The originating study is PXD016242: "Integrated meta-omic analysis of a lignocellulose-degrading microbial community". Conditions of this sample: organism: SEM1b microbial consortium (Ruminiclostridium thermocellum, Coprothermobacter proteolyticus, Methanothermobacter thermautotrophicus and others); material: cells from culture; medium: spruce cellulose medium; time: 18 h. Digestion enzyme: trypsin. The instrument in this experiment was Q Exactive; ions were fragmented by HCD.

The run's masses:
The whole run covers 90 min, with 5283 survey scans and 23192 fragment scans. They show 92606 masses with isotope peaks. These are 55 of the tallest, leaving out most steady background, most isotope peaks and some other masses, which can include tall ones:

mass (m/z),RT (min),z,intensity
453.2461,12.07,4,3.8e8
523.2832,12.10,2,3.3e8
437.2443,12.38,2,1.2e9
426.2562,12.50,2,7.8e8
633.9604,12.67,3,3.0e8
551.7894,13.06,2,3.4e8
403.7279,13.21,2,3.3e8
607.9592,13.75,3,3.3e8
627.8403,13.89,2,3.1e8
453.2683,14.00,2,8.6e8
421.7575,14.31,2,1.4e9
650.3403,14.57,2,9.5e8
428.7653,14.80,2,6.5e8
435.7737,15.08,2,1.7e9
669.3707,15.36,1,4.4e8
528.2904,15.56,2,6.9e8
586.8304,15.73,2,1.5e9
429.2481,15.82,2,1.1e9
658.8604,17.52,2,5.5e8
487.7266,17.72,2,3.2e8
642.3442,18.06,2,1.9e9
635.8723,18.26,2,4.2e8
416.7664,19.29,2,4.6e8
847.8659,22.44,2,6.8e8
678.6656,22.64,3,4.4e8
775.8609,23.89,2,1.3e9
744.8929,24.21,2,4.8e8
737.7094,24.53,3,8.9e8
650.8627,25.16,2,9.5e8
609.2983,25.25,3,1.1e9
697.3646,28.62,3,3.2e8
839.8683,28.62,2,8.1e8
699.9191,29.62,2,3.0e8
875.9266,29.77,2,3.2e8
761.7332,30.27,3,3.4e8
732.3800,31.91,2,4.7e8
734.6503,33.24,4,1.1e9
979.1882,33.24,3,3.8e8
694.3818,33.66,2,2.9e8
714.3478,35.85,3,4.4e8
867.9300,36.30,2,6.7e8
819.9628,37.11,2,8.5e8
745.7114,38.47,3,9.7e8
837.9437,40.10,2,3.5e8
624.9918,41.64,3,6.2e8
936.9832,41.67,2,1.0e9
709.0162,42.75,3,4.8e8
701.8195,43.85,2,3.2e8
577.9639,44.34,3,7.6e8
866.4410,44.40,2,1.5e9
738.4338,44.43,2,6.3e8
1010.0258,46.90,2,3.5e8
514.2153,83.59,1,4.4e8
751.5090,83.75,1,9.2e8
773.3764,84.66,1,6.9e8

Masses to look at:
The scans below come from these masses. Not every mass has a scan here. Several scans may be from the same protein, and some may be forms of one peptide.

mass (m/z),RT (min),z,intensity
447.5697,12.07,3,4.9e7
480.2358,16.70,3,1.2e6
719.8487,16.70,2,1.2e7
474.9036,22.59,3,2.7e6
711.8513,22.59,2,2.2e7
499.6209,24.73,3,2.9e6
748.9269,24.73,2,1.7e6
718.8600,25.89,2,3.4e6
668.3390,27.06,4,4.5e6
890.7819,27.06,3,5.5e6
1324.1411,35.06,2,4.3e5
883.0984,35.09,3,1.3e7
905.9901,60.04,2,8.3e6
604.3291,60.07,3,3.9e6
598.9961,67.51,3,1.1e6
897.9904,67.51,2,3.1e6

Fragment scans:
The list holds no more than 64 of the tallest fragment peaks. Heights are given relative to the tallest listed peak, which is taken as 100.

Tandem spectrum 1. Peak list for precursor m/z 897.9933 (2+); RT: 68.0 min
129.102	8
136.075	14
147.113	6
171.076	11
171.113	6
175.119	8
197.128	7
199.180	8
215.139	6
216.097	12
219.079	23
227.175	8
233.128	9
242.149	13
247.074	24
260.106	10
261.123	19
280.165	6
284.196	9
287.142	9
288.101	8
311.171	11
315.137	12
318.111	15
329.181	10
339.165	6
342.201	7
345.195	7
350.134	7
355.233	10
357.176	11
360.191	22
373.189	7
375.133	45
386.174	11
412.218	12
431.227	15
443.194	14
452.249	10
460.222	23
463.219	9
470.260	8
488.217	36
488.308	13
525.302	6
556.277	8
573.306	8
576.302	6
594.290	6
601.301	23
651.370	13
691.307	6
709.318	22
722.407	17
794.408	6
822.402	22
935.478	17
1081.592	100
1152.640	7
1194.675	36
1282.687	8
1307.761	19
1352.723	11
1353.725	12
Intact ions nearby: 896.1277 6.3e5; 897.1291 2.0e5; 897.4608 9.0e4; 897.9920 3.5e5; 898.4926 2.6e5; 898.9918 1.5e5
Possible sequences: {"DMAGLLLPYVAYDLIK": "high, 99%"}
Fragment annotation:
129.102	8	y1-H2O+
136.075	14	imm Y
147.113	6	y1+
171.076	11	none
171.113	6	int(GL)
175.119	8	none
197.128	7	none
199.180	8	int(LL-CO)
215.139	6	none
216.097	12	none
219.079	23	a2+
227.175	8	int(LL)
233.128	9	int(PY-CO)
242.149	13	int(AGL)
247.074	24	b2+
260.106	10	int(MAG)
261.123	19	int(PY)
280.165	6	none
284.196	9	int(GLL)
287.142	9	none
288.101	8	none
311.171	11	none
315.137	12	none
318.111	15	b3+
329.181	10	none
339.165	6	none
342.201	7	int(DLI)
345.195	7	none
350.134	7	int(AYD)
355.233	10	int(AGLL)
357.176	11	none
360.191	22	int(PYV)
373.189	7	int(MAGL)
375.133	45	b4+
386.174	11	none
412.218	12	none
431.227	15	int(PYVA)
443.194	14	none
452.249	10	none
460.222	23	a5+
463.219	9	int(AYDL)
470.260	8	none
488.217	36	b5+
488.308	13	y4+
525.302	6	none
556.277	8	none
573.306	8	a6+
576.302	6	none
594.290	6	int(PYVAY)
601.301	23	b6+
651.370	13	y5+
691.307	6	none
709.318	22	int(PYVAYD)
722.407	17	y6+
794.408	6	none
822.402	22	none
935.478	17	none
1081.592	100	y9+
1152.640	7	none
1194.675	36	y10+
1282.687	8	none
1307.761	19	y11+
1352.723	11	none
1353.725	12	none

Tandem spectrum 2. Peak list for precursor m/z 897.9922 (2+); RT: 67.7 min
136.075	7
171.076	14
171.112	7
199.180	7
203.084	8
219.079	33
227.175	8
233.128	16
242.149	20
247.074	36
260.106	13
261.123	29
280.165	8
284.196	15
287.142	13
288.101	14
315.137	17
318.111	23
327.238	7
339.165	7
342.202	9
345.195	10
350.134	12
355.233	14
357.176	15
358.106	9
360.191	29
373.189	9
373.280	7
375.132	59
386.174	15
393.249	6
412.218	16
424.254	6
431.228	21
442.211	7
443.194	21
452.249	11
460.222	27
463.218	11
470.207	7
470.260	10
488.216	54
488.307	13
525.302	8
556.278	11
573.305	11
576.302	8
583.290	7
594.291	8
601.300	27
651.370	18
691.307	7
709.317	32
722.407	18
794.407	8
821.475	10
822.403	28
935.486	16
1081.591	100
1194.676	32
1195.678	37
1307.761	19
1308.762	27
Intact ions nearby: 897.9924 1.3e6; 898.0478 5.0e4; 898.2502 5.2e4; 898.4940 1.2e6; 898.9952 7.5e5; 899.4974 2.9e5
The same precursor as scan 1 and at about the same time. Shared peaks include that scan's b5+, b6+, y4+, y5+, y6+, y9+, y10+ and y11+.
Possible sequences: {"DMAGLLLPYVAYDLIK": "high, 99%"}
Fragment annotation:
136.075	7	imm Y
171.076	14	none
171.112	7	int(GL)
199.180	7	int(LL-CO)
203.084	8	int(MA)
219.079	33	a2+
227.175	8	int(LL)
233.128	16	int(PY-CO)
242.149	20	int(AGL)
247.074	36	b2+
260.106	13	int(MAG)
261.123	29	int(PY)
280.165	8	none
284.196	15	int(GLL)
287.142	13	none
288.101	14	none
315.137	17	none
318.111	23	b3+
327.238	7	none
339.165	7	none
342.202	9	int(DLI)
345.195	10	none
350.134	12	int(AYD)
355.233	14	int(AGLL)
357.176	15	none
358.106	9	none
360.191	29	int(PYV)
373.189	9	int(MAGL)
373.280	7	y3+
375.132	59	b4+
386.174	15	none
393.249	6	none
412.218	16	none
424.254	6	none
431.228	21	int(PYVA)
442.211	7	none
443.194	21	none
452.249	11	none
460.222	27	a5+
463.218	11	int(AYDL)
470.207	7	b5-H2O+
470.260	10	none
488.216	54	b5+
488.307	13	y4+
525.302	8	none
556.278	11	none
573.305	11	a6+
576.302	8	none
583.290	7	b6-H2O+
594.291	8	int(PYVAY)
601.300	27	b6+
651.370	18	y5+
691.307	7	none
709.317	32	int(PYVAYD)
722.407	18	y6+
794.407	8	none
821.475	10	y7+
822.403	28	none
935.486	16	none
1081.591	100	y9+
1194.676	32	y10+
1195.678	37	y10+ isotope
1307.761	19	y11+
1308.762	27	y11+ isotope

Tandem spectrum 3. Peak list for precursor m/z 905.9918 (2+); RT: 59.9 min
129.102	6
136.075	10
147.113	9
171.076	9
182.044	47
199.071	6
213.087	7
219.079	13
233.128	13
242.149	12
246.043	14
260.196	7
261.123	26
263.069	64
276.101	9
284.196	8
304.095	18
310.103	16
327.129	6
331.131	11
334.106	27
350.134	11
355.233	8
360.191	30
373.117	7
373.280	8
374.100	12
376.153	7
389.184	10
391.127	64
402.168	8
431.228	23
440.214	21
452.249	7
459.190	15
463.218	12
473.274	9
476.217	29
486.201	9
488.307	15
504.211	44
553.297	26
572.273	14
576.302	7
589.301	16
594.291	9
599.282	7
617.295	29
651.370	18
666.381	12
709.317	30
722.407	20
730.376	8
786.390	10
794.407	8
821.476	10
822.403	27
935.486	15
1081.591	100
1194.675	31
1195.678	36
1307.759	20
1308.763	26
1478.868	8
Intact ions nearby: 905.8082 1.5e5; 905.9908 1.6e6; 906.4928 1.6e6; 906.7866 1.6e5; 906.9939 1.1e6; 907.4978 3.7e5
Compared with scan 1, this peptide measures about 16.00 Da heavier. Recurring here: that scan's y1+, y4+, y5+, y6+, y9+, y10+ and y11+. Shifted by that mass: scan 1's b2+ to 263.07, b3+ to 334.11, b4+ to 391.13, b5+ to 504.21, b6+ to 617.30.
Possible sequences: {"DM(ox)AGLLLPYVAYDLIK": "fairly high, 90%"}
Fragment annotation:
129.102	6	y1-H2O+
136.075	10	imm Y
147.113	9	y1+
171.076	9	none
182.044	47	none
199.071	6	b2-CH4SO+
213.087	7	none
219.079	13	int(M(ox)A)
233.128	13	int(PY-CO)
242.149	12	int(AGL)
246.043	14	none
260.196	7	y2+
261.123	26	int(PY)
263.069	64	b2+
276.101	9	int(M(ox)AG)
284.196	8	int(GLL)
304.095	18	none
310.103	16	none
327.129	6	b4-CH4SO+
331.131	11	none
334.106	27	b3+
350.134	11	int(AYD)
355.233	8	int(AGLL)
360.191	30	int(PYV)
373.117	7	b4-H2O+
373.280	8	y3+
374.100	12	none
376.153	7	none
389.184	10	int(M(ox)AGL)
391.127	64	b4+
402.168	8	none
431.228	23	int(PYVA)
440.214	21	b5-CH4SO+
452.249	7	none
459.190	15	none
463.218	12	int(AYDL)
473.274	9	int(LPYV)
476.217	29	a5+
486.201	9	b5-H2O+
488.307	15	y4+
504.211	44	b5+
553.297	26	b6-CH4SO+
572.273	14	none
576.302	7	none
589.301	16	a6+
594.291	9	int(PYVAY)
599.282	7	b6-H2O+
617.295	29	b6+
651.370	18	y5+
666.381	12	b7-CH4SO+
709.317	30	int(PYVAYD)
722.407	20	y6+
730.376	8	b7+
786.390	10	none
794.407	8	none
821.476	10	y7+
822.403	27	none
935.486	15	none
1081.591	100	y9+
1194.675	31	y10+
1195.678	36	y10+ isotope
1307.759	20	y11+
1308.763	26	y11+ isotope
1478.868	8	none

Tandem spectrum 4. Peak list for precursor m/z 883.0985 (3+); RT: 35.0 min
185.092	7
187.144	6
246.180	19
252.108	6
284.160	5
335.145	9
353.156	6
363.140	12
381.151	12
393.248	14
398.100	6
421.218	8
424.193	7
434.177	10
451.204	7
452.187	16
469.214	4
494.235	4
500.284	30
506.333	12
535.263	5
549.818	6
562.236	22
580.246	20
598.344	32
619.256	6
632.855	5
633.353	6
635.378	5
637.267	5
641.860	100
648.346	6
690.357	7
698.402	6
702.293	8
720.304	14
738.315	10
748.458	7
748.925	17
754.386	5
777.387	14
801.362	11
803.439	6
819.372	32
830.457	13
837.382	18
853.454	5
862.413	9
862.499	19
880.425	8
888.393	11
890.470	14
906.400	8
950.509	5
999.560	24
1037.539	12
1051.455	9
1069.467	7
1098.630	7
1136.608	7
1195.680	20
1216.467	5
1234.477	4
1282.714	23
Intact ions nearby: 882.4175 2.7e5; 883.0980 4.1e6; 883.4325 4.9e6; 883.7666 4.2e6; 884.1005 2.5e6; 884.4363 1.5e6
Possible sequences: {"EGGHAQGTVC(triox)YTISPVHNLELFVK": "fairly high, 90%"}
Fragment annotation:
185.092	7	int(SP)
187.144	6	none
246.180	19	y2+
252.108	6	int(HN)
284.160	5	int(SPV)
335.145	9	none
353.156	6	a4+
363.140	12	b4-H2O+
381.151	12	b4+
393.248	14	y3+
398.100	6	none
421.218	8	int(SPVH)
424.193	7	a5+
434.177	10	b5-H2O+
451.204	7	none
452.187	16	b5+
469.214	4	none
494.235	4	int(HNLE)
500.284	30	y8++
506.333	12	y4+
535.263	5	none
549.818	6	y9++
562.236	22	b6-H2O+
580.246	20	b6+
598.344	32	y10++
619.256	6	b7-H2O+
632.855	5	y11-H2O++
633.353	6	y11-H2O++ isotope
635.378	5	y5+
637.267	5	b7+
641.860	100	y11++
648.346	6	none
690.357	7	int(PVHNLE)
698.402	6	y12++
702.293	8	none
720.304	14	b8-H2O+
738.315	10	b8+
748.458	7	y6+
748.925	17	y13++
754.386	5	none
777.387	14	none
801.362	11	none
803.439	6	none
819.372	32	b9-H2O+
830.457	13	y14++
837.382	18	b9+
853.454	5	none
862.413	9	none
862.499	19	y7+
880.425	8	none
888.393	11	none
890.470	14	none
906.400	8	none
950.509	5	none
999.560	24	y8+
1037.539	12	none
1051.455	9	none
1069.467	7	none
1098.630	7	y9+
1136.608	7	none
1195.680	20	y10+
1216.467	5	none
1234.477	4	b12-H2O+
1282.714	23	y11+

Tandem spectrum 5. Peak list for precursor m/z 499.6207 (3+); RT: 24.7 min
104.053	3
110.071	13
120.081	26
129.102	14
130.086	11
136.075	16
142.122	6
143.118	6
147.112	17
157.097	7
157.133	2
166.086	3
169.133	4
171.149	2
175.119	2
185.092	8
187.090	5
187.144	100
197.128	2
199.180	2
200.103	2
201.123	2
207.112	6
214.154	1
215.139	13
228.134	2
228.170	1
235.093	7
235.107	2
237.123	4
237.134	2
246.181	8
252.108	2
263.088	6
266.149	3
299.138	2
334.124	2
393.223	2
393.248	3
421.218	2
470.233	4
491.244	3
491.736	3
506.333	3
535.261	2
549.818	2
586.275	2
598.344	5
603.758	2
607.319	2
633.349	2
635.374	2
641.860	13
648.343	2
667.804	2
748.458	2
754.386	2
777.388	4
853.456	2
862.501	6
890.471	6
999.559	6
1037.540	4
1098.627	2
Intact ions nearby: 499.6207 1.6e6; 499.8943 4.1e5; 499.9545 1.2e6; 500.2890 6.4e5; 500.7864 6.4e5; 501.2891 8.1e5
Against scan 4, the neutral mass is about 1150.43 Da lighter. Recurring here: that scan's y5+, y6+, y7+, y8+, y9+, y9++, y10++ and y11++.
Possible sequences: {"TISPVHNLELFVK": "high, 99%"}
Fragment annotation:
104.053	3	none
110.071	13	imm H
120.081	26	imm F
129.102	14	y1-H2O+
130.086	11	y1-NH3+
136.075	16	none
142.122	6	none
143.118	6	none
147.112	17	y1+
157.097	7	int(SP-CO)
157.133	2	none
166.086	3	none
169.133	4	none
171.149	2	none
175.119	2	none
185.092	8	int(SP)
187.090	5	none
187.144	100	a2+
197.128	2	y3++
199.180	2	none
200.103	2	none
201.123	2	int(IS)
207.112	6	none
214.154	1	none
215.139	13	b2+
228.134	2	int(NL)
228.170	1	y2-H2O+
235.093	7	none
235.107	2	none
237.123	4	none
237.134	2	int(VH)
246.181	8	y2+
252.108	2	int(HN)
263.088	6	none
266.149	3	none
299.138	2	none
334.124	2	none
393.223	2	none
393.248	3	y3+
421.218	2	int(SPVH)
470.233	4	none
491.244	3	none
491.736	3	none
506.333	3	y4+
535.261	2	none
549.818	2	y9++
586.275	2	none
598.344	5	y10++
603.758	2	none
607.319	2	none
633.349	2	y11-NH3++
635.374	2	y5+
641.860	13	y11++
648.343	2	none
667.804	2	none
748.458	2	y6+
754.386	2	none
777.388	4	none
853.456	2	none
862.501	6	y7+
890.471	6	none
999.559	6	y8+
1037.540	4	none
1098.627	2	y9+

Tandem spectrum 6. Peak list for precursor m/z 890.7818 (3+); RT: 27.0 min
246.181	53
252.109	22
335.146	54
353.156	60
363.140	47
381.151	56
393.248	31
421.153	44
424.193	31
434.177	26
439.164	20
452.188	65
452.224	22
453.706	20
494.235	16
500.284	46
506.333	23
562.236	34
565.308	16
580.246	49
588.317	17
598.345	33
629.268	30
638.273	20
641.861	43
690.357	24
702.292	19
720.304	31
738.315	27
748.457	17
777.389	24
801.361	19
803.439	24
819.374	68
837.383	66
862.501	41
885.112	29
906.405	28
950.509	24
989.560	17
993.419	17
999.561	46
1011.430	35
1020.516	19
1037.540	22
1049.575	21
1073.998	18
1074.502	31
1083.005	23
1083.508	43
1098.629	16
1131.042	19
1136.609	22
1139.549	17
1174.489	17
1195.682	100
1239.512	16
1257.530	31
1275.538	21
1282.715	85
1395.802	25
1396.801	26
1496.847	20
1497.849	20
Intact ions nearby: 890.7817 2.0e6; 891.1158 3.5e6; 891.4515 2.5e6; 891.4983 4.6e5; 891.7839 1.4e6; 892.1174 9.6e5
Against scan 4, the neutral mass is about 23.05 Da heavier. The peaks in common include scan 4's y7+, y8+, y8++, y9+, y10+, y10++, y11+ and y11++.
Possible sequences: {"EGGHAQGTVC(pam)YTISPVHNLELFVK": "fairly high, 90%"}
Fragment annotation:
246.181	53	y2+
252.109	22	int(HN)
335.146	54	none
353.156	60	a4+
363.140	47	b4-H2O+
381.151	56	b4+
393.248	31	y3+
421.153	44	int(C(pam)YT-H2O)
424.193	31	a5+
434.177	26	b5-H2O+
439.164	20	int(C(pam)YT)
452.188	65	b5+
452.224	22	none
453.706	20	none
494.235	16	int(HNLE)
500.284	46	y8++
506.333	23	y4+
562.236	34	b6-H2O+
565.308	16	none
580.246	49	b6+
588.317	17	none
598.345	33	y10++
629.268	30	b12-H2O++
638.273	20	b12++
641.861	43	y11++
690.357	24	int(PVHNLE)
702.292	19	none
720.304	31	b8-H2O+
738.315	27	b8+
748.457	17	y6+
777.389	24	none
801.361	19	none
803.439	24	none
819.374	68	b9-H2O+
837.383	66	b9+
862.501	41	y7+
885.112	29	parent-NH3+++
906.405	28	none
950.509	24	none
989.560	17	none
993.419	17	b10-H2O+
999.561	46	y8+
1011.430	35	b10+
1020.516	19	none
1037.540	22	y18-NH3++
1049.575	21	none
1073.998	18	b20-H2O++
1074.502	31	b20-NH3++
1083.005	23	b20++
1083.508	43	b20++ isotope
1098.629	16	y9+
1131.042	19	b21-NH3++
1136.609	22	none
1139.549	17	b21++
1174.489	17	b11+
1195.682	100	y10+
1239.512	16	none
1257.530	31	b12-H2O+
1275.538	21	b12+
1282.715	85	y11+
1395.802	25	y12+
1396.801	26	y12+ isotope
1496.847	20	y13+
1497.849	20	y13+ isotope

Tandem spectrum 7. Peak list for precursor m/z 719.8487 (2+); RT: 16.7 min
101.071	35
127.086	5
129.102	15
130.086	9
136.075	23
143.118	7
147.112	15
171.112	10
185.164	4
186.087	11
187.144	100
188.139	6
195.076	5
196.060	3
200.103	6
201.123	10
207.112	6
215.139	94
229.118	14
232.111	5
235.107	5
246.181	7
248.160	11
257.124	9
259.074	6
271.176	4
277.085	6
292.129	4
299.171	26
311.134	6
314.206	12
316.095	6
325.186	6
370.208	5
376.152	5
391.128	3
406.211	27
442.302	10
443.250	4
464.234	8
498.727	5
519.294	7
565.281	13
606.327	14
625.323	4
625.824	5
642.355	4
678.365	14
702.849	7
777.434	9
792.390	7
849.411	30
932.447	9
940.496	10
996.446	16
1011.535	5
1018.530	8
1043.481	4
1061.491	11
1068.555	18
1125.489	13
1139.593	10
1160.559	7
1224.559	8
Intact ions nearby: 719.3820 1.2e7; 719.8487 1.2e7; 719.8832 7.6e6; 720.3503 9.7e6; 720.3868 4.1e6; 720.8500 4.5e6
Possible sequences: {"TLVEM(ox)GADSIC(cam)VK": "high, 99%"}
Fragment annotation:
101.071	35	none
127.086	5	none
129.102	15	y1-H2O+
130.086	9	y1-NH3+
136.075	23	none
143.118	7	none
147.112	15	y1+
171.112	10	none
185.164	4	none
186.087	11	none
187.144	100	a2+
188.139	6	none
195.076	5	none
196.060	3	none
200.103	6	none
201.123	10	int(SI)
207.112	6	none
215.139	94	b2+
229.118	14	int(VE)
232.111	5	none
235.107	5	none
246.181	7	y2+
248.160	11	none
257.124	9	none
259.074	6	int(EM(ox)-H2O)
271.176	4	none
277.085	6	int(EM(ox))
292.129	4	none
299.171	26	none
311.134	6	none
314.206	12	b3+
316.095	6	none
325.186	6	none
370.208	5	none
376.152	5	int(VEM(ox))
391.128	3	int(M(ox)GAD)
406.211	27	y3+
442.302	10	none
443.250	4	b4+
464.234	8	none
498.727	5	y9++
519.294	7	y4+
565.281	13	none
606.327	14	y5+
625.323	4	none
625.824	5	none
642.355	4	none
678.365	14	none
702.849	7	none
777.434	9	none
792.390	7	y7+
849.411	30	y8+
932.447	9	y9-CH4SO+
940.496	10	none
996.446	16	y9+
1011.535	5	none
1018.530	8	none
1043.481	4	none
1061.491	11	y10-CH4SO+
1068.555	18	none
1125.489	13	y10+
1139.593	10	none
1160.559	7	y11-CH4SO+
1224.559	8	y11+
Likely also present: LGQAGAYVLTSETK [z=2] - b2+ 171.11, y2+ 248.16, b3+ 299.17, b4+ 370.21, y4+ 464.23, y5+ 565.28, y6+ 678.37, y7+ 777.43, y8+ 940.50, y9+ 1011.54, y10+ 1068.56, y11+ 1139.59

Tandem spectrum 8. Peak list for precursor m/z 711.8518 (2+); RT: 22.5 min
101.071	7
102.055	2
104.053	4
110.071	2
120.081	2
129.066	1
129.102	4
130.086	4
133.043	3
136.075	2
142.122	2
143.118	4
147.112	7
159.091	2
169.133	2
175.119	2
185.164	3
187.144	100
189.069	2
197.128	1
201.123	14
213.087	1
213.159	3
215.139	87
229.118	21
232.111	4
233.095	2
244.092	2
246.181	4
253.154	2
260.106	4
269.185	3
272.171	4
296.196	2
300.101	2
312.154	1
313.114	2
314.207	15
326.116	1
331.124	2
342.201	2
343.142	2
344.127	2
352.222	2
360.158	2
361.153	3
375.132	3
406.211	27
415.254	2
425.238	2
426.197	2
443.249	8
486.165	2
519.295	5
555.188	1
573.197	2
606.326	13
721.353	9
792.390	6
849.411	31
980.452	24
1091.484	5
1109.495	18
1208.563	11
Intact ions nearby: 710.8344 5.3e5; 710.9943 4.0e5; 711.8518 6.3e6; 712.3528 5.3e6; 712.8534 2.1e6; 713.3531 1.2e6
Compared with scan 7, the neutral mass is about 15.99 Da lighter. Recurring here: scan 7's b4+, y1+, y2+, y3+, y4+, y5+, y7+ and y8+. Moved by the same mass: that scan's y9+ to 980.45, y10+ to 1109.50, y11+ to 1208.56.
Possible sequences: {"TLVEMGADSIC(cam)VK": "high, 99%"}
Fragment annotation:
101.071	7	int(GA-CO)
102.055	2	imm E
104.053	4	imm M
110.071	2	none
120.081	2	none
129.066	1	int(GA)
129.102	4	y1-H2O+
130.086	4	y1-NH3+
133.043	3	imm C(cam)
136.075	2	none
142.122	2	none
143.118	4	none
147.112	7	y1+
159.091	2	none
169.133	2	none
175.119	2	none
185.164	3	int(LV-CO)
187.144	100	a2+
189.069	2	int(MG)
197.128	1	b2-H2O+
201.123	14	int(SI)
213.087	1	none
213.159	3	int(LV)
215.139	87	b2+
229.118	21	int(VE)
232.111	4	int(C(cam)V-CO)
233.095	2	none
244.092	2	int(GAD)
246.181	4	y2+
253.154	2	none
260.106	4	int(C(cam)V)
269.185	3	none
272.171	4	none
296.196	2	b3-H2O+
300.101	2	none
312.154	1	none
313.114	2	none
314.207	15	b3+
326.116	1	none
331.124	2	int(GADS)
342.201	2	int(LVE)
343.142	2	int(SIC(cam)-H2O)
344.127	2	none
352.222	2	none
360.158	2	int(VEM)
361.153	3	int(SIC(cam))
375.132	3	int(MGAD)
406.211	27	y3+
415.254	2	a4+
425.238	2	b4-H2O+
426.197	2	none
443.249	8	b4+
486.165	2	none
519.295	5	y4+
555.188	1	none
573.197	2	none
606.326	13	y5+
721.353	9	y6+
792.390	6	y7+
849.411	31	y8+
980.452	24	y9+
1091.484	5	y10-H2O+
1109.495	18	y10+
1208.563	11	y11+

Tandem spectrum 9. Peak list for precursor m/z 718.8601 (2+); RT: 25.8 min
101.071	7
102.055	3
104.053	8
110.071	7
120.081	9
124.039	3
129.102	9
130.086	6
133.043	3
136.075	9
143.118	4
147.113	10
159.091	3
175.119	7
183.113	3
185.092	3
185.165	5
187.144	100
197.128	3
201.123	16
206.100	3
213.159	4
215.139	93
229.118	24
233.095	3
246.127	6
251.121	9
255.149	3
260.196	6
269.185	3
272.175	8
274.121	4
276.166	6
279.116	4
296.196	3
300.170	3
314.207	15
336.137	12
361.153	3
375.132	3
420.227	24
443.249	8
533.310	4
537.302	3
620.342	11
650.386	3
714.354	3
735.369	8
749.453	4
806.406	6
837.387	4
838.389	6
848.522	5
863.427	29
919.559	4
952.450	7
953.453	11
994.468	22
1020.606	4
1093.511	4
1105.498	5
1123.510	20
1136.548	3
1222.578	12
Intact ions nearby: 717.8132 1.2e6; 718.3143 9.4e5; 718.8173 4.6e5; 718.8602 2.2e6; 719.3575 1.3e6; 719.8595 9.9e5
Against scan 8, this peptide measures about 14.02 Da heavier. Shared peaks include scan 8's b2+, b3+, b4+ and y1+. Shifted by that mass: scan 8's y3+ to 420.23, y4+ to 533.31, y5+ to 620.34, y6+ to 735.37, y7+ to 806.41.
Possible sequences: {"TLVEMGADSIC(pam)VK": "medium, 75%", "something else": "very low, 25%"}
Fragment annotation:
101.071	7	none
102.055	3	imm E
104.053	8	imm M
110.071	7	none
120.081	9	none
124.039	3	none
129.102	9	y1-H2O+
130.086	6	y1-NH3+
133.043	3	none
136.075	9	none
143.118	4	none
147.113	10	y1+
159.091	3	none
175.119	7	none
183.113	3	int(SI-H2O)
185.092	3	none
185.165	5	int(LV-CO)
187.144	100	a2+
197.128	3	b2-H2O+
201.123	16	int(SI)
206.100	3	none
213.159	4	int(LV)
215.139	93	b2+
229.118	24	int(VE)
233.095	3	none
246.127	6	int(C(pam)V-CO)
251.121	9	none
255.149	3	none
260.196	6	none
269.185	3	none
272.175	8	none
274.121	4	int(C(pam)V)
276.166	6	none
279.116	4	none
296.196	3	b3-H2O+
300.170	3	none
314.207	15	b3+
336.137	12	none
361.153	3	none
375.132	3	int(MGAD)
420.227	24	y3+
443.249	8	b4+
533.310	4	y4+
537.302	3	none
620.342	11	y5+
650.386	3	none
714.354	3	none
735.369	8	y6+
749.453	4	none
806.406	6	y7+
837.387	4	none
838.389	6	none
848.522	5	none
863.427	29	y8+
919.559	4	none
952.450	7	none
953.453	11	none
994.468	22	y9+
1020.606	4	none
1093.511	4	none
1105.498	5	y10-H2O+
1123.510	20	y10+
1136.548	3	none
1222.578	12	y11+

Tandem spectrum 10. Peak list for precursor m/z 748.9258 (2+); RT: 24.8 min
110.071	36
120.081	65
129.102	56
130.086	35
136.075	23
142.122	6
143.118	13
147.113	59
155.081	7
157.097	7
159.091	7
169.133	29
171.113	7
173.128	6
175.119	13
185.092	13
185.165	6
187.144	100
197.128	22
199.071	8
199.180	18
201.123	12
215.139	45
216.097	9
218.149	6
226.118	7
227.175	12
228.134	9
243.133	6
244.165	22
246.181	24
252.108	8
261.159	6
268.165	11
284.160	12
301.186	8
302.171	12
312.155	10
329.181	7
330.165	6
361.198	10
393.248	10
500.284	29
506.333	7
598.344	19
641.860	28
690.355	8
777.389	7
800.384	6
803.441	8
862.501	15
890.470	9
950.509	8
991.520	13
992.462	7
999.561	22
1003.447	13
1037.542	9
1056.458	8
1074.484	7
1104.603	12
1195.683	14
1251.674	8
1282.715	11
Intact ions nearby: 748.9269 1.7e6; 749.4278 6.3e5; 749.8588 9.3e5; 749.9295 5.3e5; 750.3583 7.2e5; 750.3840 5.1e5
Same neutral mass as scan 5, at another charge and at about the same time. The peaks in common include scan 5's y1+, y2+, y3+, y4+, y7+, y8+, y10++ and y11++.
Possible sequences: {"TISPVHNLELFVK": "high, 99%"}
Fragment annotation:
110.071	36	imm H
120.081	65	imm F
129.102	56	y1-H2O+
130.086	35	y1-NH3+
136.075	23	none
142.122	6	none
143.118	13	none
147.113	59	y1+
155.081	7	none
157.097	7	int(SP-CO)
159.091	7	none
169.133	29	none
171.113	7	none
173.128	6	int(IS-CO)
175.119	13	none
185.092	13	int(SP)
185.165	6	none
187.144	100	a2+
197.128	22	b2-H2O+
199.071	8	none
199.180	18	none
201.123	12	int(IS)
215.139	45	b2+
216.097	9	none
218.149	6	none
226.118	7	none
227.175	12	none
228.134	9	int(NL)
243.133	6	int(LE)
244.165	22	none
246.181	24	y2+
252.108	8	int(HN)
261.159	6	int(LF)
268.165	11	none
284.160	12	b3-H2O+
301.186	8	none
302.171	12	b3+
312.155	10	none
329.181	7	none
330.165	6	none
361.198	10	none
393.248	10	y3+
500.284	29	y8++
506.333	7	y4+
598.344	19	y10++
641.860	28	y11++
690.355	8	int(PVHNLE)
777.389	7	none
800.384	6	none
803.441	8	none
862.501	15	y7+
890.470	9	none
950.509	8	none
991.520	13	b9+
992.462	7	none
999.561	22	y8+
1003.447	13	none
1037.542	9	none
1056.458	8	none
1074.484	7	none
1104.603	12	b10+
1195.683	14	y10+
1251.674	8	b11+
1282.715	11	y11+

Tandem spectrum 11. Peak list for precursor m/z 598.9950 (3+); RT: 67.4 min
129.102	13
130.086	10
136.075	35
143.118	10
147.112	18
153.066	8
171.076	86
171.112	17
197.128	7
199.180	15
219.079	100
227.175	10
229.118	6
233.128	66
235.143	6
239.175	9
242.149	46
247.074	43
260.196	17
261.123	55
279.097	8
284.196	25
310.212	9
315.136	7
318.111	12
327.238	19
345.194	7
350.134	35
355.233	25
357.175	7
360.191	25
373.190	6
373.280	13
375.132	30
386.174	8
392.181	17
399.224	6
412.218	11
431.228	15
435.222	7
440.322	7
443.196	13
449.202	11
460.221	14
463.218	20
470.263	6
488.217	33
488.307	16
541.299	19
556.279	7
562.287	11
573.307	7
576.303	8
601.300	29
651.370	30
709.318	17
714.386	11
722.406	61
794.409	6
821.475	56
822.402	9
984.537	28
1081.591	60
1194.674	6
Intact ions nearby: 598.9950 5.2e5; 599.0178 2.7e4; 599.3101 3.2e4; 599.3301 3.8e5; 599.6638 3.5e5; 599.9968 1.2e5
Same neutral mass as scan 2, in a different charge state and at about the same time. The peaks in common include that scan's b6+, y3+, y4+, y5+, y6+, y7+, y9+ and y10+.
Possible sequences: {"DMAGLLLPYVAYDLIK": "high, 99%"}
Fragment annotation:
129.102	13	y1-H2O+
130.086	10	y1-NH3+
136.075	35	imm Y
143.118	10	int(GL-CO)
147.112	18	y1+
153.066	8	none
171.076	86	none
171.112	17	int(GL)
197.128	7	none
199.180	15	int(LL-CO)
219.079	100	a2+
227.175	10	int(LL)
229.118	6	int(DL)
233.128	66	int(PY-CO)
235.143	6	none
239.175	9	none
242.149	46	int(AGL)
247.074	43	b2+
260.196	17	y2+
261.123	55	int(PY)
279.097	8	int(YD)
284.196	25	int(GLL)
310.212	9	none
315.136	7	none
318.111	12	b3+
327.238	19	none
345.194	7	none
350.134	35	int(AYD)
355.233	25	int(AGLL)
357.175	7	none
360.191	25	int(PYV)
373.190	6	int(MAGL)
373.280	13	y3+
375.132	30	b4+
386.174	8	none
392.181	17	int(YDL)
399.224	6	none
412.218	11	none
431.228	15	int(PYVA)
435.222	7	none
440.322	7	none
443.196	13	none
449.202	11	int(VAYD)
460.221	14	a5+
463.218	20	int(AYDL)
470.263	6	none
488.217	33	b5+
488.307	16	y4+
541.299	19	y9++
556.279	7	none
562.287	11	none
573.307	7	a6+
576.303	8	none
601.300	29	b6+
651.370	30	y5+
709.318	17	int(PYVAYD)
714.386	11	b7+
722.406	61	y6+
794.409	6	none
821.475	56	y7+
822.402	9	none
984.537	28	y8+
1081.591	60	y9+
1194.674	6	y10+

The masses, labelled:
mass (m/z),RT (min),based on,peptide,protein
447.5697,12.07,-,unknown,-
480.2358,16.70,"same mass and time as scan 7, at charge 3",TLVEM(ox)GADSIC(cam)VK,Conserved carboxylase region (A3DDA7)
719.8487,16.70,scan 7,TLVEM(ox)GADSIC(cam)VK,Conserved carboxylase region (A3DDA7)
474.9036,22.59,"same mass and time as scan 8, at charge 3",TLVEMGADSIC(cam)VK,Conserved carboxylase region (A3DDA7)
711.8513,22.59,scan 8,TLVEMGADSIC(cam)VK,Conserved carboxylase region (A3DDA7)
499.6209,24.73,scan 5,TISPVHNLELFVK,Conserved carboxylase region (A3DDA7)
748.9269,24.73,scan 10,TISPVHNLELFVK,Conserved carboxylase region (A3DDA7)
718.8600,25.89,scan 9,TLVEMGADSIC(pam)VK (uncertain),"Conserved carboxylase region (A3DDA7), if the peptide is right"
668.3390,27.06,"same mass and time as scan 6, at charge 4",EGGHAQGTVC(pam)YTISPVHNLELFVK,Conserved carboxylase region (A3DDA7)
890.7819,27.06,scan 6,EGGHAQGTVC(pam)YTISPVHNLELFVK,Conserved carboxylase region (A3DDA7)
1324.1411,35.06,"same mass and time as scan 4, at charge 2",EGGHAQGTVC(triox)YTISPVHNLELFVK,Conserved carboxylase region (A3DDA7)
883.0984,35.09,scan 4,EGGHAQGTVC(triox)YTISPVHNLELFVK,Conserved carboxylase region (A3DDA7)
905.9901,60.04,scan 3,DM(ox)AGLLLPYVAYDLIK,Conserved carboxylase region (A3DDA7)
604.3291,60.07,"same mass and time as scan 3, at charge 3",DM(ox)AGLLLPYVAYDLIK,Conserved carboxylase region (A3DDA7)
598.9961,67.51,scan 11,DMAGLLLPYVAYDLIK,Conserved carboxylase region (A3DDA7)
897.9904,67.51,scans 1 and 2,DMAGLLLPYVAYDLIK,Conserved carboxylase region (A3DDA7)

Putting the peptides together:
- Scans 1, 2, 3, 4, 5, 6, 7, 8, 10 and 11: 4 peptides of Conserved carboxylase region (Cthe_0701, A3DDA7, Acetivibrio thermocellus). These scans cover residues 135-158 and 162-190 of its 465 residues. Scan 9 may belong here too.